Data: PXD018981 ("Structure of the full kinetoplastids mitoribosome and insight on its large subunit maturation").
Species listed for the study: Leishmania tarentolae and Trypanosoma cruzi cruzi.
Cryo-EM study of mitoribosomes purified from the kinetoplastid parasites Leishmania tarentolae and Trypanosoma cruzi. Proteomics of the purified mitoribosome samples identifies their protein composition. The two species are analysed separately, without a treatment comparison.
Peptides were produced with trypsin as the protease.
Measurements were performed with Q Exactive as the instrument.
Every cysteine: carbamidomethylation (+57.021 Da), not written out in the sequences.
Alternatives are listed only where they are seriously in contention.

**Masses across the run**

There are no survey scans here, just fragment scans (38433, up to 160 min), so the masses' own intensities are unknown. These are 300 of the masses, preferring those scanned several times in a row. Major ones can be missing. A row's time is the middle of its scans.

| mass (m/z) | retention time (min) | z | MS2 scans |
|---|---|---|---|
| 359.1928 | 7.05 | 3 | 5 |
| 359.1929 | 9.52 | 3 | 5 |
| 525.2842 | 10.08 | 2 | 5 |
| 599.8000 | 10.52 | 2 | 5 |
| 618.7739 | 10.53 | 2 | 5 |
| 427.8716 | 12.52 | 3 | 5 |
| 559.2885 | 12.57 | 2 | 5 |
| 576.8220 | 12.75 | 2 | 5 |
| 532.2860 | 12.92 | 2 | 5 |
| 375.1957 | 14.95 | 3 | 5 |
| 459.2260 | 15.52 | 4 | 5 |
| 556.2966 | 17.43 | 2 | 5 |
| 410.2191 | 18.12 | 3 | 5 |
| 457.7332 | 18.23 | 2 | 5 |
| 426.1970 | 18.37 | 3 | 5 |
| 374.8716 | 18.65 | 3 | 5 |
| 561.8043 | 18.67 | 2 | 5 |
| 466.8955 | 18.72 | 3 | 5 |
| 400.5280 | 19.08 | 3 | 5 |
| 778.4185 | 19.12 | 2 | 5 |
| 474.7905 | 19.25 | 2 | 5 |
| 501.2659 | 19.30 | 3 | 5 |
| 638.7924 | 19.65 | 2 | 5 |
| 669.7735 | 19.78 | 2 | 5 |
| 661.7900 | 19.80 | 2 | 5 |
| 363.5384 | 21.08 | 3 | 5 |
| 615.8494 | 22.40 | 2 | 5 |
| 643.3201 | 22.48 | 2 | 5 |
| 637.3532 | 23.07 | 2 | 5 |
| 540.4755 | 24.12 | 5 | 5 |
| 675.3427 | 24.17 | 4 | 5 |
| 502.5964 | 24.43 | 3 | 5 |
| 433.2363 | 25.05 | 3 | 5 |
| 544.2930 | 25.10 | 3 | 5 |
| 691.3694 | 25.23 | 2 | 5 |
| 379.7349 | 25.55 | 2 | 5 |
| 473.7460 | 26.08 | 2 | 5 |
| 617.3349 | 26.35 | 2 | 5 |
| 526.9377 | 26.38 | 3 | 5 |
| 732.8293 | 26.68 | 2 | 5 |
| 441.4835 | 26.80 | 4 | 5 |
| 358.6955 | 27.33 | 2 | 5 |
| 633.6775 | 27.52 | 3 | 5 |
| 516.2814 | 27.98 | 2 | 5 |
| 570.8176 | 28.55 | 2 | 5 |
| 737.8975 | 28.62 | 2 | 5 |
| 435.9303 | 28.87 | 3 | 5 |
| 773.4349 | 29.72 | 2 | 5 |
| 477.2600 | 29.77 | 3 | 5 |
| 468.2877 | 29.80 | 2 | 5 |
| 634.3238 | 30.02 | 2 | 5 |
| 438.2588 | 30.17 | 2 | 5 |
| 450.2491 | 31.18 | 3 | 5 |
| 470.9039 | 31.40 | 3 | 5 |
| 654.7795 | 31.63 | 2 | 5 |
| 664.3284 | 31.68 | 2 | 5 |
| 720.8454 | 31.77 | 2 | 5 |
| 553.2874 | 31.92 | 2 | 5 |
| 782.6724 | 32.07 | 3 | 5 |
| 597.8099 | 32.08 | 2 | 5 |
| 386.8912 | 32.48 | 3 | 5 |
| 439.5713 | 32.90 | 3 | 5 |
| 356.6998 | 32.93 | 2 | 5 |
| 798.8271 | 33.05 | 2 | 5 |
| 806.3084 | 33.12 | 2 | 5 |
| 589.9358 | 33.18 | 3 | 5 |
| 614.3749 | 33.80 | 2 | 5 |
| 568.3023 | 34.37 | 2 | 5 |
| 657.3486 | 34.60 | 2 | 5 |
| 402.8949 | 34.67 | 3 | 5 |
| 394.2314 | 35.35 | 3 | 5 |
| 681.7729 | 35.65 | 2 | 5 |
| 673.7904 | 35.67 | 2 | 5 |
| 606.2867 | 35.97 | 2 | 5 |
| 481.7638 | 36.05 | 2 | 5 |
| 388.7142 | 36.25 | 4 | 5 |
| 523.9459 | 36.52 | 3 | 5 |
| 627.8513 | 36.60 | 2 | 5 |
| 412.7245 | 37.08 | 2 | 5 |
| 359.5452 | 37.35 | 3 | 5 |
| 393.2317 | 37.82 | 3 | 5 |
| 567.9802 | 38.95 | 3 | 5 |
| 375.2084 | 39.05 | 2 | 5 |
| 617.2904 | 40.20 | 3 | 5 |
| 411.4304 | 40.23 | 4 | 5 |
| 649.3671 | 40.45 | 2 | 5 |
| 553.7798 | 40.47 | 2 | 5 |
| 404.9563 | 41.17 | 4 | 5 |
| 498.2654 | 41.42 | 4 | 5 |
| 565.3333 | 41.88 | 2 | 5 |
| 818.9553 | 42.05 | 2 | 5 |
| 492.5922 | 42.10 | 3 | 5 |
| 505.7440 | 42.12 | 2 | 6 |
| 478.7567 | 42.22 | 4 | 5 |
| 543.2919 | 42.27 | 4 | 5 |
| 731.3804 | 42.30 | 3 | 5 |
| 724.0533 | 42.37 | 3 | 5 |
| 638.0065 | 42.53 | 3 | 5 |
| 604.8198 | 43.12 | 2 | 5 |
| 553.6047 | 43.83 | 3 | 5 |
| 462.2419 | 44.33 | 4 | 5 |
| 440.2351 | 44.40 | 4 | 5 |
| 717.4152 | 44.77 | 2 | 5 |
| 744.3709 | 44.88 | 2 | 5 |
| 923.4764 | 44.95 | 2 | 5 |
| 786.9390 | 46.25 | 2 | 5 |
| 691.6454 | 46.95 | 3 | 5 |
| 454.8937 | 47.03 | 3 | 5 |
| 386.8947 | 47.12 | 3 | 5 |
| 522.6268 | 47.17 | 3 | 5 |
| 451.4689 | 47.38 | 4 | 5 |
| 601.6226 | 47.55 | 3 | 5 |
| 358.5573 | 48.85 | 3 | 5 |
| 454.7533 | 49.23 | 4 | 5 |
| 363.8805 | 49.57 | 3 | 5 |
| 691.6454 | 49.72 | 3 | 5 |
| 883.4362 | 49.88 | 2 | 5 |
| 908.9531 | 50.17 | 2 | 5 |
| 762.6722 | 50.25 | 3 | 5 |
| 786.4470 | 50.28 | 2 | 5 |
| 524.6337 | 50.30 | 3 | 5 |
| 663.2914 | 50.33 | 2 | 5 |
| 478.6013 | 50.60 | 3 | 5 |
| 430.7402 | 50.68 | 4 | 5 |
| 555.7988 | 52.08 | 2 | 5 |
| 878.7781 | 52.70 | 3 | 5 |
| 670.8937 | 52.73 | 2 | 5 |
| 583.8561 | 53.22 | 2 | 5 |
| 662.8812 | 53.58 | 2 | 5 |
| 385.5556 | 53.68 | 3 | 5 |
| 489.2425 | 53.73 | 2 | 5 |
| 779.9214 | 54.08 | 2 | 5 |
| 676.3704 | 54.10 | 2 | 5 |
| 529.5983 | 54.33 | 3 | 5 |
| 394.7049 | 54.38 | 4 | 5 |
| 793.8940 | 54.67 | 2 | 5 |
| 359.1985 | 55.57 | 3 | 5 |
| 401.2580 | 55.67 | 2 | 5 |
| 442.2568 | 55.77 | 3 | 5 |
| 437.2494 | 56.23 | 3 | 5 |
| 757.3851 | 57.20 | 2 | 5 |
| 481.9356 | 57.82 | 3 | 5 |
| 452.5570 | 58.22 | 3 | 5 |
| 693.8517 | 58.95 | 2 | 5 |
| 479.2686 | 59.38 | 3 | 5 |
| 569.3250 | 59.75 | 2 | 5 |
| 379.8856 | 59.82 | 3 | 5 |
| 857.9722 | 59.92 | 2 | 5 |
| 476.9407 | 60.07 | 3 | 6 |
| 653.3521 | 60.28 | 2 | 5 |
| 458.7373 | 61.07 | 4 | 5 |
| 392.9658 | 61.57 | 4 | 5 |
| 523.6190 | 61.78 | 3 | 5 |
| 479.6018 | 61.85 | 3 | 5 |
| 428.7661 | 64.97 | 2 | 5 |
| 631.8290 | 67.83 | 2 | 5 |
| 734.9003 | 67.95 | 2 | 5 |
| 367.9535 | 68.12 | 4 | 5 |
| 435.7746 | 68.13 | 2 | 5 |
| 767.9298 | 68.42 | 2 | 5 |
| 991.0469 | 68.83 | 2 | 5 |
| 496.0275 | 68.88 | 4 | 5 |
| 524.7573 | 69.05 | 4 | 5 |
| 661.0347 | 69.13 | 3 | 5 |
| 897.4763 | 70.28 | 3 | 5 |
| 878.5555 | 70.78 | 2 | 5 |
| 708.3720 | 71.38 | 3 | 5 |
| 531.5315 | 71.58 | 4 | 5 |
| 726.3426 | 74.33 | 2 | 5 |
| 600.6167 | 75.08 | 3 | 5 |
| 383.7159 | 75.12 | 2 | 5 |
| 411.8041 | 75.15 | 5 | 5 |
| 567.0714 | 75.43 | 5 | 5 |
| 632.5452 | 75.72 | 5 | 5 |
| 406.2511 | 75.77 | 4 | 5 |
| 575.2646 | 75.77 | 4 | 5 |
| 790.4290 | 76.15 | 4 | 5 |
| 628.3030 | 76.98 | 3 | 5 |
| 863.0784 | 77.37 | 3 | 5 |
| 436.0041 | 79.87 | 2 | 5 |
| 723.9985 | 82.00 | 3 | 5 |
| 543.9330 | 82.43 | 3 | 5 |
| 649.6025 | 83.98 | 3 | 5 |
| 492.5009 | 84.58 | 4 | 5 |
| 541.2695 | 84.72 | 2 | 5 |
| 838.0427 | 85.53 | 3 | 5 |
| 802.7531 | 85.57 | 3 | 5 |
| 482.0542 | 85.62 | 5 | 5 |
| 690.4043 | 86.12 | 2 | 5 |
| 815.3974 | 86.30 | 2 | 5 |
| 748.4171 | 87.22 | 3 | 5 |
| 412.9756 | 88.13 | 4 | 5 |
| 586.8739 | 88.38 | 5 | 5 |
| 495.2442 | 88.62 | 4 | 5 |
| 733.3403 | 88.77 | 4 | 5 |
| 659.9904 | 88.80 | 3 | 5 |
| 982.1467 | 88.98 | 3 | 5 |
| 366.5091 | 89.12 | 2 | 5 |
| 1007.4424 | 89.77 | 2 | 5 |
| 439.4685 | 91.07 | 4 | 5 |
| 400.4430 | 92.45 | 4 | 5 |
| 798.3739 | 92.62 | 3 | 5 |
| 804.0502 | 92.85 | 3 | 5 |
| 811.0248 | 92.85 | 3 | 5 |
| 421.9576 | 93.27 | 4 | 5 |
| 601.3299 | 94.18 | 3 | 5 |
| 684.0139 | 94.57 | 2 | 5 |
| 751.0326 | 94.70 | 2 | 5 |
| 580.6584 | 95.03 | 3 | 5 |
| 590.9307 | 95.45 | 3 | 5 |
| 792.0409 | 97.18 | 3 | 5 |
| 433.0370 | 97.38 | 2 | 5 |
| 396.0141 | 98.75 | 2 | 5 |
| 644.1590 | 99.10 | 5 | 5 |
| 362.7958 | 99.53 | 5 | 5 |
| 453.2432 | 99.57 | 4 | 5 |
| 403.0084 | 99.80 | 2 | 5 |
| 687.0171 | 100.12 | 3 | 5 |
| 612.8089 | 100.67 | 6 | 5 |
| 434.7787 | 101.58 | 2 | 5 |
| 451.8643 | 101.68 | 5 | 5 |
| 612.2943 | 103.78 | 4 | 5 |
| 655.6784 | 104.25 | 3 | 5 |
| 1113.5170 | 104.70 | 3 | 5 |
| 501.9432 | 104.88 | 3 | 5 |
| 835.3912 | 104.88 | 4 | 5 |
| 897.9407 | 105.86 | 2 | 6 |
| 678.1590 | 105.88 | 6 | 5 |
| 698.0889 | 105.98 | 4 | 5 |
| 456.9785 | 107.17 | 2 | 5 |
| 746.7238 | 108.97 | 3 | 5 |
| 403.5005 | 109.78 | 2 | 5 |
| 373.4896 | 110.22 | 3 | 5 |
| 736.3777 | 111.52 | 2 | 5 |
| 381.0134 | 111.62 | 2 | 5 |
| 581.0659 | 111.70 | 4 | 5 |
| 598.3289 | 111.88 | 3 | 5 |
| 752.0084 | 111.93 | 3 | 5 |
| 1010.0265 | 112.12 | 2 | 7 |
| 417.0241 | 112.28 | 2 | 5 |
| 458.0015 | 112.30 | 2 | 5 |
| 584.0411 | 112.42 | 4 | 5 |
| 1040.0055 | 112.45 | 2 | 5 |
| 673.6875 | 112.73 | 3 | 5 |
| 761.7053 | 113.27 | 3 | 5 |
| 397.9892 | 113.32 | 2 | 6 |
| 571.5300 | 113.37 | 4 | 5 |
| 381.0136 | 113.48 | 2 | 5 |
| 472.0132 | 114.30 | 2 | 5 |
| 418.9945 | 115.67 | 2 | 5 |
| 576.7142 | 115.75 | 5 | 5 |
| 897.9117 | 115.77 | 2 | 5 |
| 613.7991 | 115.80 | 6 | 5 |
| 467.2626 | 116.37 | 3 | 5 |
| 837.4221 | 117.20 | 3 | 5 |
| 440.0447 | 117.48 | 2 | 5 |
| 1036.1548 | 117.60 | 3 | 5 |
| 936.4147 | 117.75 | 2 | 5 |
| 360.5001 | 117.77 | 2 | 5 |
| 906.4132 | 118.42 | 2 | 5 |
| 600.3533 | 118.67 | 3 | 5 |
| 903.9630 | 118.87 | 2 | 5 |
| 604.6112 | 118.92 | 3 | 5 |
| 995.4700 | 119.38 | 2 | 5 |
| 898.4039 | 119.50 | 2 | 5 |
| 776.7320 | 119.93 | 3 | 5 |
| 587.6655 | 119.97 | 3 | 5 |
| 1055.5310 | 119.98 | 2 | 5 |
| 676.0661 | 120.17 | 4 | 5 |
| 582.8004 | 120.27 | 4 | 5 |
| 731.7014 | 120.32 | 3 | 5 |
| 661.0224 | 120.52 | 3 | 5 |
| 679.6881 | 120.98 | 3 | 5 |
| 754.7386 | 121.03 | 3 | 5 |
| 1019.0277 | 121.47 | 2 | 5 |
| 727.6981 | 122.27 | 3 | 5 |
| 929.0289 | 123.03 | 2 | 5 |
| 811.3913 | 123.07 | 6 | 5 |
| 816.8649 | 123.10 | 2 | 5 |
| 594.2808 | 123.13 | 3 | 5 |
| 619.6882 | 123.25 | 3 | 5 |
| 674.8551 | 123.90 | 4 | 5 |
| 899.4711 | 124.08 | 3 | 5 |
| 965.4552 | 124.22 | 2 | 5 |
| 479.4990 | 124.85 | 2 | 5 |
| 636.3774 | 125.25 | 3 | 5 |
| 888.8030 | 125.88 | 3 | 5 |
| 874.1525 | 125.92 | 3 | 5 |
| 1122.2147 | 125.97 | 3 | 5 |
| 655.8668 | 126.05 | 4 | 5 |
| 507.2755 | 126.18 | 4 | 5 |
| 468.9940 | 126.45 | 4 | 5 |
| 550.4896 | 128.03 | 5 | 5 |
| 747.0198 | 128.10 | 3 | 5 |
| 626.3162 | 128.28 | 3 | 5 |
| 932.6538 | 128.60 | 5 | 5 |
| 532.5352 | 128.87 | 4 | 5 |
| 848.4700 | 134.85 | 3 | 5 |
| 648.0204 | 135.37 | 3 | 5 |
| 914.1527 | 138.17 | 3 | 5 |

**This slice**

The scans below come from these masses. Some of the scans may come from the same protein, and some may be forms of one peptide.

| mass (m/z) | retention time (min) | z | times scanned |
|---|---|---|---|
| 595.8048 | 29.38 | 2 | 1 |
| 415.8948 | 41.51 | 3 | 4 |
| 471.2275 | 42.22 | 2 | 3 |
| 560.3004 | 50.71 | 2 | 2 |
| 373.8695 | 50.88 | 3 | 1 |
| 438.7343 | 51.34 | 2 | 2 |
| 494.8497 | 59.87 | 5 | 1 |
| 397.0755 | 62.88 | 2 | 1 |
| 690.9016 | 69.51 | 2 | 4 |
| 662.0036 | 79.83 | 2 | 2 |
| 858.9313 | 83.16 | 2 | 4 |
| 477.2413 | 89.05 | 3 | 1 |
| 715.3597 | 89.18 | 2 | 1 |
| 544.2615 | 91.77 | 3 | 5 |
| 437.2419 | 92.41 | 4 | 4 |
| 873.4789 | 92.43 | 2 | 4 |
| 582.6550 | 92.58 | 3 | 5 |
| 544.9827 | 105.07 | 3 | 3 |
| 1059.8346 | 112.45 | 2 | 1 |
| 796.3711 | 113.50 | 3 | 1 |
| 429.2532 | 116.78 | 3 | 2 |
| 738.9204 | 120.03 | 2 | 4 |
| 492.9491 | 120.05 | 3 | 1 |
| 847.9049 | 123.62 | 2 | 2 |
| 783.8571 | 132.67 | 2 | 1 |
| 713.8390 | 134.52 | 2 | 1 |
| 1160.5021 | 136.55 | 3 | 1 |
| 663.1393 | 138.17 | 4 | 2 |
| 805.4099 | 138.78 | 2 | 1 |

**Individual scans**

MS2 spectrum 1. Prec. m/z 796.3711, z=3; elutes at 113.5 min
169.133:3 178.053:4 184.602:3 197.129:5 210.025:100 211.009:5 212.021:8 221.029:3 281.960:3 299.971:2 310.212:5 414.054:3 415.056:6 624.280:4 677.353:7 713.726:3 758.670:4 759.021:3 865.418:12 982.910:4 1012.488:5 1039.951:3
Marked peaks: 677.353 = y6, 865.418 = y8 +GM, 1012.488 = y9 +F, 982.910 = y16²⁺, 758.670 = y19³⁺ +PVI, 310.212 = b3 +IPV
Candidate: IPVIFCCENNQFGMGTSKER
Posterior probability: 0.90
From: Pyruvate dehydrogenase E1 component subunit alpha (C3747_2g671, O96865, Trypanosoma cruzi)

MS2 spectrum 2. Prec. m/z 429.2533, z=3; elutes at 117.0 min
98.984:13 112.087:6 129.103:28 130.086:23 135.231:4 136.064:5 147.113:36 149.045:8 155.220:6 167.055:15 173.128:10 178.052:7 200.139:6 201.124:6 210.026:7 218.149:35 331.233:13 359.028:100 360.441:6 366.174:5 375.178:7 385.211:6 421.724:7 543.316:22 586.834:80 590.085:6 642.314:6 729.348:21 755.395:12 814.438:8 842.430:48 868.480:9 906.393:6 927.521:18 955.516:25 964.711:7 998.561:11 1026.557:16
Marked peaks: 147.113 = y1 +K, 218.149 = y2 +A, 331.233 = y3 +L, 543.316 = y9²⁺, 586.834 = y10²⁺ +S, 201.124 = b2 +LS, 842.430 = b7, 421.724 = b7²⁺, 955.516 = b8 +L, 129.103 = y1-H2O, 130.086 = y1-NH3, 200.139 = y2-H2O, 173.128 = a2, 814.438 = a7, 927.521 = a8, 375.178 = int(SMR), 112.087 = imm R-NH3
Candidate: LSMRPWALLAK
Posterior probability: 0.99
From: Uncharacterized protein (C3747_123g100, A0A2V2WCA2, Trypanosoma cruzi)

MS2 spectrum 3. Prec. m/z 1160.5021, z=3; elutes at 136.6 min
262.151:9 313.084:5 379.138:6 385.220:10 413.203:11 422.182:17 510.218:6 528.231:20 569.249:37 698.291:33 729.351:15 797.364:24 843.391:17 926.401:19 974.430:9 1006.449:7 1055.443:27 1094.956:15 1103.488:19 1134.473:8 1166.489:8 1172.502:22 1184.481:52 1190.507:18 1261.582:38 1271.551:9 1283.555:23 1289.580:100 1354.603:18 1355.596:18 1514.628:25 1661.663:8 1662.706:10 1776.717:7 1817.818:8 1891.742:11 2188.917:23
Marked peaks: none
Candidate: unassigned

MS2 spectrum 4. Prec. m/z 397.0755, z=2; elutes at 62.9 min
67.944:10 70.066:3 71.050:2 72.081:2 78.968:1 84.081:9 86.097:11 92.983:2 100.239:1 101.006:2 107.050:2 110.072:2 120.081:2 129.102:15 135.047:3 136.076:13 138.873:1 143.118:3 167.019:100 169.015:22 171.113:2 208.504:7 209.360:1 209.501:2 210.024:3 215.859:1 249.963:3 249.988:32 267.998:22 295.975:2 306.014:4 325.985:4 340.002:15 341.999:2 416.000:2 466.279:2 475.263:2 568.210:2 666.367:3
Marked peaks: none
Candidate: unidentified

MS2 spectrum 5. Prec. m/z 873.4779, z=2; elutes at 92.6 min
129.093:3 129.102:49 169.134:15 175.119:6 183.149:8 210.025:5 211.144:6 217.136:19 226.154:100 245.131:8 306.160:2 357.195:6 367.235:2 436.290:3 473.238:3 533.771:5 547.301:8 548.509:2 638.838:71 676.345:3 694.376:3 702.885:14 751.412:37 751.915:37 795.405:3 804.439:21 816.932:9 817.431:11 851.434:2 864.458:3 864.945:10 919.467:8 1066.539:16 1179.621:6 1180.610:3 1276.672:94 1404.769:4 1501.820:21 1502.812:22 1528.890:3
Marked peaks: 175.119 = y1 +R, 306.160 = y2 +M, 547.301 = y4 +QL, 676.345 = y5 +E, 804.439 = y6 +K, 919.467 = y7 +D, 1066.539 = y8 +F, 533.771 = y8²⁺, 1179.621 = y9 +I, 1276.672 = y10 +P, 638.838 = y10²⁺, 1404.769 = y11 +K, 702.885 = y11²⁺, 1501.820 = y12 +P, 751.412 = y12²⁺, 816.932 = y13²⁺ +M, 245.131 = b2 +IM, 694.376 = y11-NH3²⁺, 217.136 = a2, 183.149 = int(PI-CO), 211.144 = int(PI), 226.154 = int(PK), 357.195 = int(MPK), 436.290 = int(PKPI), 473.238 = int(PIFD), 751.915 = y12²⁺ 13C, 817.431 = y13²⁺ 13C, 1502.812 = y12 13C
Candidate: IMPKPIFDKEQLMR
Posterior probability: 0.99
From: Uncharacterized protein (C3747_123g100, A0A2V2WCA2, Trypanosoma cruzi)

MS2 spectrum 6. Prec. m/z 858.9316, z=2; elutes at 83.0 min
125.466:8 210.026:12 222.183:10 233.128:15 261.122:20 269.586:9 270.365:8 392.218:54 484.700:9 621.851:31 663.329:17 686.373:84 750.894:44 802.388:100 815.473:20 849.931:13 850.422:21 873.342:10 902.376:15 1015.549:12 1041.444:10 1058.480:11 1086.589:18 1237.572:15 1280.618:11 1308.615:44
Marked peaks: 392.218 = y3 +PYL, 815.473 = y7, 1015.549 = y9 +AE, 1086.589 = y10 +A, 621.851 = y11²⁺ +R, 686.373 = y12²⁺ +E, 750.894 = y13²⁺ +E, 902.376 = b8, 1058.480 = b9 +R, 663.329 = b12²⁺ +PVA, 1041.444 = b9-NH3, 1237.572 = b11-NH3, 1308.615 = b12-NH3, 849.931 = precursor-H2O²⁺, 850.422 = precursor-NH3²⁺, 233.128 = int(PY-CO), 261.122 = int(PY)
Candidate: SEEERAAERPVAPYL
Posterior probability: 0.99
From: Uncharacterized protein (C3747_123g100, A0A2V2WCA2, Trypanosoma cruzi)

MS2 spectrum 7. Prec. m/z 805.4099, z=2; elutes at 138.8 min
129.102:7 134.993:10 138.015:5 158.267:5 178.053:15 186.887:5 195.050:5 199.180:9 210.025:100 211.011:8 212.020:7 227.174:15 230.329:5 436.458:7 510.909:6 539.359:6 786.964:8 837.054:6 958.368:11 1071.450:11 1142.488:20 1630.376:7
Marked peaks: 958.368 = y7, 1071.450 = y8 +L, 1142.488 = y9 +A, 227.174 = b2 +LL, 539.359 = b5 +LQA, 199.180 = a2
Candidate: LLLQALECFSEMR
Posterior probability: 0.90
From: Uncharacterized protein (ECC02_000521, A0A7J6YI68, Trypanosoma cruzi)

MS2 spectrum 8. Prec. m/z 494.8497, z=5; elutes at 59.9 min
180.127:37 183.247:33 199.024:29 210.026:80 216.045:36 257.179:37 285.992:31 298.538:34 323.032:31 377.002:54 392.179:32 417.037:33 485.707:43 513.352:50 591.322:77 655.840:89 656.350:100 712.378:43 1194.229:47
Marked peaks: 513.352 = y4, 257.179 = y4²⁺, 591.322 = y10²⁺, 655.840 = y11²⁺ +E, 712.378 = y12²⁺ +L
Candidate: AAGGGREEESTLEGERNPDLRPK isolated at M+2
Posterior probability: 0.60
From: Treble clef zinc finger domain-containing protein (C3747_29g140, A0A2V2X4U2, Trypanosoma cruzi), if the peptide is right

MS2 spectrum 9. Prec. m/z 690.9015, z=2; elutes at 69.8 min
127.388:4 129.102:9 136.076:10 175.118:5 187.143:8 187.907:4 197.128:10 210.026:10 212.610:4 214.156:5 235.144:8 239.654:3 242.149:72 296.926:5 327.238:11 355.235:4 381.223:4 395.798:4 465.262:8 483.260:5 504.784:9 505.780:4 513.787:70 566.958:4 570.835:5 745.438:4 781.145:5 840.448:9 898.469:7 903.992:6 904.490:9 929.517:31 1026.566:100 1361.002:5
Marked peaks: 745.438 = y6, 929.517 = y8 +PS, 465.262 = y8²⁺, 1026.566 = y9 +P, 513.787 = y9²⁺, 242.149 = b3 +AGL, 355.235 = b4 +L, 129.102 = y1-H2O, 504.784 = y9-H2O²⁺, 214.156 = a3, 327.238 = a4
Candidate: AGLLPPSLRQNSK
Posterior probability: 0.90
From: Uncharacterized protein (C3747_123g100, A0A2V2WCA2, Trypanosoma cruzi)

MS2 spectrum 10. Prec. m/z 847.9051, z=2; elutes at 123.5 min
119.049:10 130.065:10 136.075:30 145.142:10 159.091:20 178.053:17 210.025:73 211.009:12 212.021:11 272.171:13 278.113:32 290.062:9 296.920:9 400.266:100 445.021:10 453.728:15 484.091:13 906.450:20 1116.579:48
Marked peaks: 400.266 = y3 +PRK, 906.450 = y7, 453.728 = y7²⁺, 1116.579 = y9 +PL, 278.113 = b2 +YN, 136.075 = imm Y, 159.091 = imm W
Candidate: YNWDPLPMYDPRK
Posterior probability: 0.90
From: Uncharacterized protein (LtaPh_3307201, A0A640KRR6, Leishmania tarentolae)

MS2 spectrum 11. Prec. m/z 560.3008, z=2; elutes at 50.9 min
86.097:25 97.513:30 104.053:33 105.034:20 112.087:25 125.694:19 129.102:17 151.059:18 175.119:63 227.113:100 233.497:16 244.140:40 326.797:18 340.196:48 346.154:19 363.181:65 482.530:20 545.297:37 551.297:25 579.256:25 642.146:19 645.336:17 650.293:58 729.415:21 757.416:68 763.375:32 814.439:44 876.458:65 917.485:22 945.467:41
Marked peaks: 175.119 = y1 +R, 363.181 = y3 +GM, 579.256 = y5 +SE, 650.293 = y6 +A, 763.375 = y7 +L, 876.458 = y8 +L, 244.140 = b2 +SR, 757.416 = b7, 814.439 = b8 +G, 945.467 = b9 +M, 346.154 = y3-NH3, 227.113 = b2-NH3, 340.196 = b3-NH3, 917.485 = a9, 551.297 = precursor-H2O²⁺, 86.097 = imm L/I, 104.053 = imm M, 112.087 = imm R-NH3
Candidate: SRLLASEGMR
Posterior probability: 0.99
From: Uncharacterized protein (LtaPh_1500700, A0A640KBX9, Leishmania tarentolae)

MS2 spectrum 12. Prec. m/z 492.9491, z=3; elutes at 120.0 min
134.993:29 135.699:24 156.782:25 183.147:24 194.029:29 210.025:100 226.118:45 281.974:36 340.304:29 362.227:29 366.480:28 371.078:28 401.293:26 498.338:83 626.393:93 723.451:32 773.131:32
Marked peaks: 401.293 = y3 +IIR, 498.338 = y4 +P, 626.393 = y6 +GA, 723.451 = y7 +P, 362.227 = y7²⁺, 226.118 = int(GAP)
Candidate: TPQLWGAPGAPIIR
Posterior probability: 0.90
From: Uncharacterized protein (C3747_123g100, A0A2V2WCA2, Trypanosoma cruzi)

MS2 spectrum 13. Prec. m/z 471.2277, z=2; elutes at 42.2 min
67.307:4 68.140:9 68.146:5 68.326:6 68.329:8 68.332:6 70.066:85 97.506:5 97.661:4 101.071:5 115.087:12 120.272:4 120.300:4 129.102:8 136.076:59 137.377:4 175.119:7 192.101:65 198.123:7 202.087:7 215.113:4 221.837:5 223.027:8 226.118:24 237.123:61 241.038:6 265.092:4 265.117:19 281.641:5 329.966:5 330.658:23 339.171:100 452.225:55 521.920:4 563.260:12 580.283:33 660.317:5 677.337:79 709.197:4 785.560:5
Marked peaks: 175.119 = y1 +R, 452.225 = y4 +GYG, 580.283 = y5 +Q, 677.337 = y6 +P, 339.171 = y6²⁺, 265.117 = b2 +YT, 215.113 = y2-NH3, 563.260 = y5-NH3, 330.658 = y6-NH3²⁺, 237.123 = a2, 198.123 = int(PQ-CO), 226.118 = int(PQ), 70.066 = imm P, 101.071 = imm Q, 136.076 = imm Y
Candidate: YTPQGYGR
Posterior probability: 0.98
From: Transmembrane protein (LtaPh_2706600, A0A640KJ33, Leishmania tarentolae)

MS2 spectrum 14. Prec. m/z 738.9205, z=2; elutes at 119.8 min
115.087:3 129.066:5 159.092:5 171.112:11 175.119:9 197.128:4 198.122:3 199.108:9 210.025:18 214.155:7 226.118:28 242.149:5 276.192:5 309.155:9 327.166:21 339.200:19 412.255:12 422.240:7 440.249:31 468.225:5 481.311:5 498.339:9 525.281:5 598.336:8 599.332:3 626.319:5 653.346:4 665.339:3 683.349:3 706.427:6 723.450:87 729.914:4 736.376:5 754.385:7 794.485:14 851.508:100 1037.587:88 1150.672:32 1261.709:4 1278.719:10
Marked peaks: 175.119 = y1 +R, 498.339 = y4 +PII, 723.450 = y7 +PGA, 794.485 = y8 +A, 851.508 = y9 +G, 1037.587 = y10 +W, 1150.672 = y11 +L, 1278.719 = y12 +Q, 199.108 = b2 +TP, 327.166 = b3 +Q, 440.249 = b4 +L, 683.349 = b6 +WG, 754.385 = b7 +A, 481.311 = y4-NH3, 706.427 = y7-NH3, 1261.709 = y12-NH3, 309.155 = b3-H2O, 422.240 = b4-H2O, 665.339 = b6-H2O, 736.376 = b7-H2O, 171.112 = a2, 412.255 = a4, 729.914 = precursor-H2O²⁺, 129.066 = int(GA), 198.122 = int(PQ-CO), 214.155 = int(QL-CO), 226.118 = int(PQ), 242.149 = int(QL), 339.200 = int(PQL), 525.281 = int(PQLW), 159.092 = imm W
Candidate: TPQLWGAPGAPIIR
Posterior probability: 0.99
From: Uncharacterized protein (C3747_123g100, A0A2V2WCA2, Trypanosoma cruzi)

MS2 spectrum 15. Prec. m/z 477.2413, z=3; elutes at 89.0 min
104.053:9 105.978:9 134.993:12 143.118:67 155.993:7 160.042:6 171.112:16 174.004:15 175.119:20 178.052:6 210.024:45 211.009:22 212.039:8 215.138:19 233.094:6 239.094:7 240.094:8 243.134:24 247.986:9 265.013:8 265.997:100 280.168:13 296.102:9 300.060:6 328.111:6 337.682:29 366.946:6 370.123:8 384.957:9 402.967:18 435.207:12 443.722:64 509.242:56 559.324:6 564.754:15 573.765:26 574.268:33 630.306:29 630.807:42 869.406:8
Marked peaks: 175.119 = y1 +R, 559.324 = y4 +EVR, 280.168 = y4²⁺, 337.682 = y5²⁺ +D, 443.722 = y7²⁺ +PD, 509.242 = y8²⁺ +M, 573.765 = y9²⁺ +E, 630.306 = y10²⁺ +L, 171.112 = b2 +GL, 869.406 = y7-NH3, 435.207 = y7-NH3²⁺, 564.754 = y9-H2O²⁺, 143.118 = a2, 215.138 = int(LE-CO), 243.134 = int(LE), 328.111 = int(PDD), 104.053 = imm M, 574.268 = y9²⁺ 13C, 630.807 = y10²⁺ 13C
Candidate: GLLEMPDDEVRR
Posterior probability: 0.99
From: Uncharacterized protein (C3747_192g149c, A0A2V2W0A3, Trypanosoma cruzi)

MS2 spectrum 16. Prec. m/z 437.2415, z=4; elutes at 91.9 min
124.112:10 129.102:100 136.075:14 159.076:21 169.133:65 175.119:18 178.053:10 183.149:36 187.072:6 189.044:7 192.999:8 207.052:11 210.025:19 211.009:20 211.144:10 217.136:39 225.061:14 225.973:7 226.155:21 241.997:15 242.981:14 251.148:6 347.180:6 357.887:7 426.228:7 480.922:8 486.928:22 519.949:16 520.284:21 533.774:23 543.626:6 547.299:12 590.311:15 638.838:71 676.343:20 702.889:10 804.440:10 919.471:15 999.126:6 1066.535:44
The same neutral mass as scan 5, at another charge. Recurring here: that scan's y4, y5, y6, y7, y8, y8²⁺, y10²⁺ and y11²⁺.
Marked peaks: 175.119 = y1 +R, 547.299 = y4 +QLM, 676.343 = y5 +E, 804.440 = y6 +K, 919.471 = y7 +D, 1066.535 = y8 +F, 533.774 = y8²⁺, 590.311 = y9²⁺ +I, 638.838 = y10²⁺ +P, 426.228 = y10³⁺, 702.889 = y11²⁺ +K, 217.136 = a2
Candidate: IMPKPIFDKEQLMR
Posterior probability: 0.99
From: Uncharacterized protein (C3747_123g100, A0A2V2WCA2, Trypanosoma cruzi)

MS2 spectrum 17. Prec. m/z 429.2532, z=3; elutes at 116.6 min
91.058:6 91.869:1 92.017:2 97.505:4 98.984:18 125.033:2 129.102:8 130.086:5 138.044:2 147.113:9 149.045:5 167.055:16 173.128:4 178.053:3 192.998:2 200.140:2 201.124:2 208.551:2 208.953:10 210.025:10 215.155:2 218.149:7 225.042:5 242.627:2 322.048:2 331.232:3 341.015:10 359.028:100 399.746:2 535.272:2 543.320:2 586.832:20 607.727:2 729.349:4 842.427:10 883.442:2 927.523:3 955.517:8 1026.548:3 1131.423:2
The same precursor as scan 2 and at about the same time. Shared peaks include that scan's b2, b7, b8, y1, y2, y3, y9²⁺ and y10²⁺.
Marked peaks: 147.113 = y1 +K, 218.149 = y2 +A, 331.232 = y3 +L, 399.746 = y7²⁺, 543.320 = y9²⁺ +MR, 586.832 = y10²⁺ +S, 201.124 = b2 +LS, 842.427 = b7, 955.517 = b8 +L, 129.102 = y1-H2O, 130.086 = y1-NH3, 200.140 = y2-H2O, 173.128 = a2, 927.523 = a8
Candidate: LSMRPWALLAK
Posterior probability: 0.99
From: Uncharacterized protein (C3747_123g100, A0A2V2WCA2, Trypanosoma cruzi)

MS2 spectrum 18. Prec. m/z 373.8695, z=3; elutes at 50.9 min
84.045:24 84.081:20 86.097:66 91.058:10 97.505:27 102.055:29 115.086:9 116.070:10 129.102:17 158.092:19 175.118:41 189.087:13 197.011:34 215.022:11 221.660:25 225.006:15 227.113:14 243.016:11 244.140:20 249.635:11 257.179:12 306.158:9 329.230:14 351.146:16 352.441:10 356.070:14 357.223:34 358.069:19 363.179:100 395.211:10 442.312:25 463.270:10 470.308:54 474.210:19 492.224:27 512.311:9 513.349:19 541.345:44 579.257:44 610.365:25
Same neutral mass as scan 11, in a different charge state and at about the same time. The peaks in common include that scan's b2, y1, y3 and y5.
Marked peaks: 175.118 = y1 +R, 306.158 = y2 +M, 363.179 = y3 +G, 492.224 = y4 +E, 579.257 = y5 +S, 244.140 = b2 +SR, 357.223 = b3 +L, 470.308 = b4 +L, 541.345 = b5 +A, 158.092 = y1-NH3, 474.210 = y4-H2O, 227.113 = b2-NH3, 610.365 = b6-H2O, 329.230 = a3, 442.312 = a4, 513.349 = a5, 84.045 = imm E-H2O, 86.097 = imm L/I, 102.055 = imm E
Candidate: SRLLASEGMR
Posterior probability: 0.99
From: Uncharacterized protein (LtaPh_1500700, A0A640KBX9, Leishmania tarentolae)

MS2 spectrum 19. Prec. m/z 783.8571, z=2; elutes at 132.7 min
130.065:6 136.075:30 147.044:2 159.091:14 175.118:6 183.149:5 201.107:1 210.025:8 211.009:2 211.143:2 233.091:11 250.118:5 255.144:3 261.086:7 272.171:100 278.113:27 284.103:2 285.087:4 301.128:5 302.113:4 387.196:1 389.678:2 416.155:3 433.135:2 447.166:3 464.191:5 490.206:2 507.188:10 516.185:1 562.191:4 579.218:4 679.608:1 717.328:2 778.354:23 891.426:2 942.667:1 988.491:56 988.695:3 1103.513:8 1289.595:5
Against scan 10, the neutral mass is about 128.10 Da lighter. Recurring here: that scan's b2. Moved by the same mass, divided by the ion's charge: that scan's y3 to 272.171 (y2 here), y7 to 778.354 (y6 here), y7²⁺ to 389.678 (y6²⁺ here), y9 to 988.491 (y8 here).
Marked peaks: 175.118 = y1 +R, 272.171 = y2 +P, 387.196 = y3 +D, 778.354 = y6 +PMY, 389.678 = y6²⁺, 891.426 = y7 +L, 988.491 = y8 +P, 1103.513 = y9 +D, 1289.595 = y10 +W, 278.113 = b2 +YN, 464.191 = b3 +W, 579.218 = b4 +D, 255.144 = y2-NH3, 261.086 = b2-NH3, 447.166 = b3-NH3, 562.191 = b4-NH3, 250.118 = a2, 183.149 = int(PL-CO), 211.143 = int(PL), 301.128 = int(NW), 302.113 = int(WD), 416.155 = int(NWD), 507.188 = int(PMYD), 717.328 = int(PLPMYD), 136.075 = imm Y, 159.091 = imm W
Candidate: YNWDPLPMYDPR
Posterior probability: 0.99
From: Uncharacterized protein (LtaPh_3307201, A0A640KRR6, Leishmania tarentolae)

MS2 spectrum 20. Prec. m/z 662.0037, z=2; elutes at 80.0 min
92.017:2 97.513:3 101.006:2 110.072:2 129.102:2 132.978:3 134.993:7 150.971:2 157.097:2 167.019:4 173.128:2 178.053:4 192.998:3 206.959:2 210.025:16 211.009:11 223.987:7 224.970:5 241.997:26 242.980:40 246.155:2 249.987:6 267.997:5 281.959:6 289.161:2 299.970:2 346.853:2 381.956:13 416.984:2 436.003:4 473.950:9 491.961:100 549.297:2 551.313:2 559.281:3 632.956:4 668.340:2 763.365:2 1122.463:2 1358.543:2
Marked peaks: none
Candidate: unknown

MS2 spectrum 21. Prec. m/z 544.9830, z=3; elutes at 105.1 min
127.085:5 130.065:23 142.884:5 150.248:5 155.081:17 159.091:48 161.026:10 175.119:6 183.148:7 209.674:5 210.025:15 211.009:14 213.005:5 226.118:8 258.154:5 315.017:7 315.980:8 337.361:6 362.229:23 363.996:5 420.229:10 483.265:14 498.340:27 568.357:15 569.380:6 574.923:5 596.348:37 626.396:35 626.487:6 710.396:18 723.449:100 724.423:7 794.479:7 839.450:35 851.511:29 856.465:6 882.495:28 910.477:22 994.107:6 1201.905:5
Against scan 14, this peptide measures about 156.10 Da heavier. Shared peaks include scan 14's y1, y4, y7, y8 and y9. Moved by the same mass: that scan's b3 to 483.265 (b4 here), b4 to 596.348 (b5 here), b6 to 839.450 (b7 here), b7 to 910.477 (b8 here).
Marked peaks: 175.119 = y1 +R, 498.340 = y4 +PII, 569.380 = y5 +A, 626.396 = y6 +G, 723.449 = y7 +P, 362.229 = y7²⁺, 794.479 = y8 +A, 851.511 = y9 +G, 258.154 = b2 +RT, 483.265 = b4 +PQ, 596.348 = b5 +L, 839.450 = b7 +WG, 420.229 = b7²⁺, 910.477 = b8 +A, 568.357 = a5, 882.495 = a8, 127.085 = int(PG-CO), 155.081 = int(PG), 226.118 = int(PQ), 159.091 = imm W
Candidate: RTPQLWGAPGAPIIR
Posterior probability: 0.99
From: Uncharacterized protein (C3747_123g100, A0A2V2WCA2, Trypanosoma cruzi)

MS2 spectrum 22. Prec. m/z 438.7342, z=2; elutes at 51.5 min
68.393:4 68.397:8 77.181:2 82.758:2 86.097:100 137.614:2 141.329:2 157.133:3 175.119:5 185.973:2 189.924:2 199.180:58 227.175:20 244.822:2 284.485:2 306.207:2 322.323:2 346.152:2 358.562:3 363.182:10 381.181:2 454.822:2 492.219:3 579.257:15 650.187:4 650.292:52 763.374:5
Compared with scan 18, the neutral mass is about 243.13 Da lighter. The peaks in common include scan 18's y1, y3, y4 and y5. Shifted by that mass: that scan's b4 to 227.175 (b2 here).
Marked peaks: 175.119 = y1 +R, 363.182 = y3 +GM, 492.219 = y4 +E, 579.257 = y5 +S, 650.292 = y6 +A, 763.374 = y7 +L, 227.175 = b2 +LL, 346.152 = y3-NH3, 199.180 = a2, 86.097 = imm L/I
Candidate: LLASEGMR
Posterior probability: 0.99
From: Uncharacterized protein (LtaPh_1500700, A0A640KBX9, Leishmania tarentolae)

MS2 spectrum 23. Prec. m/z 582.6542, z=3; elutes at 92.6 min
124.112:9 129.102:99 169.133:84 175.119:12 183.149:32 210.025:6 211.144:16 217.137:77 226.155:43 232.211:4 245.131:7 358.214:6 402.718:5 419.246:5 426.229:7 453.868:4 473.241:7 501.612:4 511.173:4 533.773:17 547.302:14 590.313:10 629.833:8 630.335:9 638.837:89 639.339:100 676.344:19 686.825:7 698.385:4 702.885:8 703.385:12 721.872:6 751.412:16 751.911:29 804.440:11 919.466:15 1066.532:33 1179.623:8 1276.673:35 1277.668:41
Same neutral mass as scan 5, at another charge and at about the same time. Shared peaks include scan 5's y7, y8, y8²⁺, y9, y10, y10²⁺, y11²⁺ and y12²⁺.
Marked peaks: 175.119 = y1 +R, 419.246 = y3 +LM, 547.302 = y4 +Q, 676.344 = y5 +E, 804.440 = y6 +K, 402.718 = y6²⁺, 919.466 = y7 +D, 1066.532 = y8 +F, 533.773 = y8²⁺, 1179.623 = y9 +I, 590.313 = y9²⁺, 1276.673 = y10 +P, 638.837 = y10²⁺, 702.885 = y11²⁺ +K, 751.412 = y12²⁺ +P, 245.131 = b2 +IM, 629.833 = y10-H2O²⁺, 217.137 = a2, 183.149 = int(PI-CO), 211.144 = int(PI), 226.155 = int(PK), 358.214 = int(PIF), 473.241 = int(PIFD), 698.385 = int(PKPIFD), 630.335 = y10-H2O²⁺ 13C, 639.339 = y10²⁺ 13C, 703.385 = y11²⁺ 13C, 1277.668 = y10 13C
Candidate: IMPKPIFDKEQLMR
Posterior probability: 0.99
From: Uncharacterized protein (C3747_123g100, A0A2V2WCA2, Trypanosoma cruzi)

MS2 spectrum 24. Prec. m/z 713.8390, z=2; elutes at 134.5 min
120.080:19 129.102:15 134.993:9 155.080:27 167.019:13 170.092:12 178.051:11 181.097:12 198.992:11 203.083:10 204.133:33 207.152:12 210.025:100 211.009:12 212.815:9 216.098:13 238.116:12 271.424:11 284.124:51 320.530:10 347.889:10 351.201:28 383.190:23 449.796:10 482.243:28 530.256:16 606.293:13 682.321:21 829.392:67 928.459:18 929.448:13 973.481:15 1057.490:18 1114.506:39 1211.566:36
Marked peaks: 204.133 = y2 +GK, 351.201 = y3 +F, 482.243 = y4 +M, 682.321 = y6 +AE, 829.392 = y7 +F, 928.459 = y8 +V, 1057.490 = y9 +E, 1114.506 = y10 +G, 1211.566 = y11 +P, 606.293 = y11²⁺, 216.098 = b3 +GGT, 129.102 = y1-H2O, 155.080 = int(PG), 284.124 = int(PGE), 383.190 = int(PGEV), 530.256 = int(PGEVF), 120.080 = imm F
Candidate: GGTPGEVFAEMFGK
Posterior probability: 0.99
From: Pyruvate dehydrogenase E1 component subunit alpha (C3747_2g671, O96865, Trypanosoma cruzi)

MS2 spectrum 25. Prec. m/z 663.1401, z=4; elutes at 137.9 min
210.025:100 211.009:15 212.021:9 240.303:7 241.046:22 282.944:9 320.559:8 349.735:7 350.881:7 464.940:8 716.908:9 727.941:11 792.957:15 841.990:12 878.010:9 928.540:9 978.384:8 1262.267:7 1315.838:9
Marked peaks: none
Candidate: unknown

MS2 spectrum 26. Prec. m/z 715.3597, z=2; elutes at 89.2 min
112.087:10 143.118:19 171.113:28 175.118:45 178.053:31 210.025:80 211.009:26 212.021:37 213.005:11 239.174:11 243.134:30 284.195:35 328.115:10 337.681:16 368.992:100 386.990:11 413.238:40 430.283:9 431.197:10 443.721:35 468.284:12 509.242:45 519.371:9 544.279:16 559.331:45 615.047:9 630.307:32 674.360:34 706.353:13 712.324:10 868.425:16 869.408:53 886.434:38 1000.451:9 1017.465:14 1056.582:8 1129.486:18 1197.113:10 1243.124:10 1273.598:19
Same neutral mass as scan 15, in a different charge state and at about the same time. Shared peaks include scan 15's b2, y1, y4, y7²⁺, y8²⁺ and y10²⁺.
Marked peaks: 175.118 = y1 +R, 430.283 = y3 +VR, 559.331 = y4 +E, 674.360 = y5 +D, 886.434 = y7 +PD, 443.721 = y7²⁺, 1017.465 = y8 +M, 509.242 = y8²⁺, 630.307 = y10²⁺ +LE, 171.113 = b2 +GL, 284.195 = b3 +L, 413.238 = b4 +E, 544.279 = b5 +M, 868.425 = y7-H2O, 869.408 = y7-NH3, 1000.451 = y8-NH3, 1129.486 = y9-NH3, 143.118 = a2, 706.353 = precursor-H2O²⁺, 243.134 = int(LE), 328.115 = int(PDD), 712.324 = int(PDDEVR), 112.087 = imm R-NH3
Candidate: GLLEMPDDEVRR
Posterior probability: 0.99
From: Uncharacterized protein (C3747_192g149c, A0A2V2W0A3, Trypanosoma cruzi)

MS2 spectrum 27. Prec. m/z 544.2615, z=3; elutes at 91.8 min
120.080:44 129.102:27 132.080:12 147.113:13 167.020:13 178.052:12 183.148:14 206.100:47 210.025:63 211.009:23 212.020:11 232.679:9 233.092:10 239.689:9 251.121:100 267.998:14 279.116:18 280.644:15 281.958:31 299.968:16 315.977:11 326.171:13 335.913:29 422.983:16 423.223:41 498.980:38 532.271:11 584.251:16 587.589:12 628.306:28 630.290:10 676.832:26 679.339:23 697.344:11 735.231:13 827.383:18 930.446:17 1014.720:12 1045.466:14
Marked peaks: 147.113 = y1 +K, 532.271 = y4 +QQE, 679.339 = y5 +F, 930.446 = y7 +HN, 1045.466 = y8 +N(+0.98), 628.306 = y10²⁺ +PI, 676.832 = y11²⁺ +P, 279.116 = b2 +MF, 129.102 = y1-H2O, 251.121 = a2, 326.171 = int(PIN(+0.98)), 423.223 = int(PPIN(+0.98)), 120.080 = imm F
Candidate: MFPPIN(+0.98)HNFQQEK
Posterior probability: 0.85
Runners-up: MFPPINHN(+0.98)FQQEK 0.10
The peaks do not settle the modification site.
From: Uncharacterized protein (LtaPh_1500700, A0A640KBX9, Leishmania tarentolae)

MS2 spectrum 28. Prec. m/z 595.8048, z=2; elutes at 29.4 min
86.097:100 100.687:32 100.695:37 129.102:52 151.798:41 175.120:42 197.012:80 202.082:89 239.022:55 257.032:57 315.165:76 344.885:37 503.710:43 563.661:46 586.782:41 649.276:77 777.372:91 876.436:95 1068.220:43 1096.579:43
Marked peaks: 175.120 = y1 +R, 649.276 = y5, 777.372 = y6 +K, 876.436 = y7 +V, 202.082 = b2 +NS, 315.165 = b3 +L, 86.097 = imm L/I
Candidate: NSLVKSEEER
Posterior probability: 0.99
From: Uncharacterized protein (C3747_123g100, A0A2V2WCA2, Trypanosoma cruzi)

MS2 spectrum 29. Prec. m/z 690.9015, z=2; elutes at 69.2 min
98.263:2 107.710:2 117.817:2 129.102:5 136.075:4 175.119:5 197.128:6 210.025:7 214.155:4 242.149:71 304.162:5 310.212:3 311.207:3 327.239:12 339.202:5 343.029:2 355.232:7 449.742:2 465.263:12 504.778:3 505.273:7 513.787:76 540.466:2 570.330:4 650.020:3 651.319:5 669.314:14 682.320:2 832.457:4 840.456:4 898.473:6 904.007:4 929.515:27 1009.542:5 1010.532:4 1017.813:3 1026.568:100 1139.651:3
Same precursor as scan 9. The peaks in common include that scan's b3, b4, y8, y8²⁺, y9 and y9²⁺.
Marked peaks: 832.457 = y7, 929.515 = y8 +P, 465.263 = y8²⁺, 1026.568 = y9 +P, 513.787 = y9²⁺, 1139.651 = y10 +L, 570.330 = y10²⁺, 242.149 = b3 +AGL, 355.232 = b4 +L, 129.102 = y1-H2O, 1009.542 = y9-NH3, 504.778 = y9-H2O²⁺, 505.273 = y9-NH3²⁺, 214.155 = a3, 327.239 = a4
Candidate: AGLLPPSLRQNSK
Posterior probability: 0.90
From: Uncharacterized protein (C3747_123g100, A0A2V2WCA2, Trypanosoma cruzi)

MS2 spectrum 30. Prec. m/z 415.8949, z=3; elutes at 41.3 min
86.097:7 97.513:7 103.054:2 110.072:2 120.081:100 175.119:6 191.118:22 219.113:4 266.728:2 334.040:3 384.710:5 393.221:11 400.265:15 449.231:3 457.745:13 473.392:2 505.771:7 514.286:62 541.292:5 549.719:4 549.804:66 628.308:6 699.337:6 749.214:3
Marked peaks: 175.119 = y1 +R, 400.265 = y3 +KP, 393.221 = y6²⁺ +NRD, 457.745 = y7²⁺ +E, 514.286 = y8²⁺ +L, 549.804 = y9²⁺ +A, 219.113 = b2 +FA, 384.710 = y6-NH3²⁺, 449.231 = y7-NH3²⁺, 505.771 = y8-NH3²⁺, 541.292 = y9-NH3²⁺, 191.118 = a2, 86.097 = imm L/I, 120.081 = imm F
Candidate: FALENRDKPR
Posterior probability: 0.99
From: Pyruvate dehydrogenase E1 component subunit alpha (C3747_2g671, O96865, Trypanosoma cruzi)

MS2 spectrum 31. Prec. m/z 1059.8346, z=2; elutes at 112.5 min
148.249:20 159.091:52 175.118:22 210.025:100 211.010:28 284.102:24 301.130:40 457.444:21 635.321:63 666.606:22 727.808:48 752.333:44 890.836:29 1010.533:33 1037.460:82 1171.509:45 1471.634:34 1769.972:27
Marked peaks: none
Candidate: unassigned

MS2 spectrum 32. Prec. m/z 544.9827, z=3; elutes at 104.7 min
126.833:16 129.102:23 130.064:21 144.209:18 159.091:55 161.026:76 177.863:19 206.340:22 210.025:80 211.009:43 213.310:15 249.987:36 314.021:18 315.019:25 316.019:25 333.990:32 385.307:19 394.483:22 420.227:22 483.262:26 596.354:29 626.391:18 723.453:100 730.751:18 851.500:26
The same precursor as scan 21 and at about the same time. Shared peaks include scan 21's b4, b5, b7²⁺, y6, y7 and y9.
Marked peaks: 626.391 = y6, 723.453 = y7 +P, 851.500 = y9 +GA, 483.262 = b4, 596.354 = b5 +L, 420.227 = b7²⁺ +WG, 159.091 = imm W
Candidate: RTPQLWGAPGAPIIR
Posterior probability: 0.90
From: Uncharacterized protein (C3747_123g100, A0A2V2WCA2, Trypanosoma cruzi)

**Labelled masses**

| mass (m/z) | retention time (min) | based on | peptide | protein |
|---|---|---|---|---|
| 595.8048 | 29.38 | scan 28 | NSLVKSEEER | Uncharacterized protein (A0A2V2WCA2) |
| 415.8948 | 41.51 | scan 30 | FALENRDKPR | Pyruvate dehydrogenase E1 component subunit alpha (O96865) |
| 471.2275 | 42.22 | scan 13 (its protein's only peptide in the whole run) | YTPQGYGR | Transmembrane protein (A0A640KJ33) (rests on one peptide) |
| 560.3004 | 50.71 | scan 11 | SRLLASEGMR | Uncharacterized protein (A0A640KBX9) |
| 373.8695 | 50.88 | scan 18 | SRLLASEGMR | Uncharacterized protein (A0A640KBX9) |
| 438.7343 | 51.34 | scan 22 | LLASEGMR | Uncharacterized protein (A0A640KBX9) |
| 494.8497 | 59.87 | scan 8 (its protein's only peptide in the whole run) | AAGGGREEESTLEGERNPDLRPK isolated at M+2 (uncertain) | Treble clef zinc finger domain-containing protein (A0A2V2X4U2), if the peptide is right (rests on one peptide) |
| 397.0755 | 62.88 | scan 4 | no label | - |
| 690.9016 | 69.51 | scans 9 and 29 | AGLLPPSLRQNSK | Uncharacterized protein (A0A2V2WCA2) |
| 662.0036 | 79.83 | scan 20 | no label | - |
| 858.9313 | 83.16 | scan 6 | SEEERAAERPVAPYL | Uncharacterized protein (A0A2V2WCA2) |
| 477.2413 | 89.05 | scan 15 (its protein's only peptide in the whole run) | GLLEMPDDEVRR | Uncharacterized protein (A0A2V2W0A3) (rests on one peptide) |
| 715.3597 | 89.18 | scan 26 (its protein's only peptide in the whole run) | GLLEMPDDEVRR | Uncharacterized protein (A0A2V2W0A3) (rests on one peptide) |
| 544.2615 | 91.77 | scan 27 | MFPPIN(+0.98)HNFQQEK (site uncertain) | Uncharacterized protein (A0A640KBX9) |
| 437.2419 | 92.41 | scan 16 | IMPKPIFDKEQLMR | Uncharacterized protein (A0A2V2WCA2) |
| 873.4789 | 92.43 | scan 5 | IMPKPIFDKEQLMR | Uncharacterized protein (A0A2V2WCA2) |
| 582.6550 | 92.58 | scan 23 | IMPKPIFDKEQLMR | Uncharacterized protein (A0A2V2WCA2) |
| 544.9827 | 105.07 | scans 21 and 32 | RTPQLWGAPGAPIIR | Uncharacterized protein (A0A2V2WCA2) |
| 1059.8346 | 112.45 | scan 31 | no label | - |
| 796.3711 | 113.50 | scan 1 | IPVIFCCENNQFGMGTSKER | Pyruvate dehydrogenase E1 component subunit alpha (O96865) |
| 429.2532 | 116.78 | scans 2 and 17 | LSMRPWALLAK | Uncharacterized protein (A0A2V2WCA2) |
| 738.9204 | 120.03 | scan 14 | TPQLWGAPGAPIIR | Uncharacterized protein (A0A2V2WCA2) |
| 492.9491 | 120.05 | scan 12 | TPQLWGAPGAPIIR | Uncharacterized protein (A0A2V2WCA2) |
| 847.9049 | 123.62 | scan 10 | YNWDPLPMYDPRK | Uncharacterized protein (A0A640KRR6) |
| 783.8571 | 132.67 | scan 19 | YNWDPLPMYDPR | Uncharacterized protein (A0A640KRR6) |
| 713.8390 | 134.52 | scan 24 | GGTPGEVFAEMFGK | Pyruvate dehydrogenase E1 component subunit alpha (O96865) |
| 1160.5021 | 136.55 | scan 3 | no label | - |
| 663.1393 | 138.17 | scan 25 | no label | - |
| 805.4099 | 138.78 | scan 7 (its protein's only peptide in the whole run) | LLLQALECFSEMR | Uncharacterized protein (A0A7J6YI68) (rests on one peptide) |

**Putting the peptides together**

- Scans 1, 24 and 30: 3 peptides of Pyruvate dehydrogenase E1 component subunit alpha (C3747_2g671, O96865, Trypanosoma cruzi). These scans cover residues 114-127, 169-178 and 207-226 of its 378 residues.
- Scans 2, 5, 6, 9, 12, 14, 16, 17, 21, 23, 28, 29 and 32: 7 peptides of Uncharacterized protein (C3747_123g100, A0A2V2WCA2, Trypanosoma cruzi). These scans cover residues 17-31, 111-148 and 170-189 of its 189 residues.
- Scans 10 and 19: 2 peptides of Uncharacterized protein (LtaPh_3307201, A0A640KRR6, Leishmania tarentolae). These scans cover residues 38-50 of its 152 residues.
- Scans 11, 18, 22 and 27: 3 peptides of Uncharacterized protein (LtaPh_1500700, A0A640KBX9, Leishmania tarentolae). These scans cover residues 57-69 and 102-111 of its 320 residues.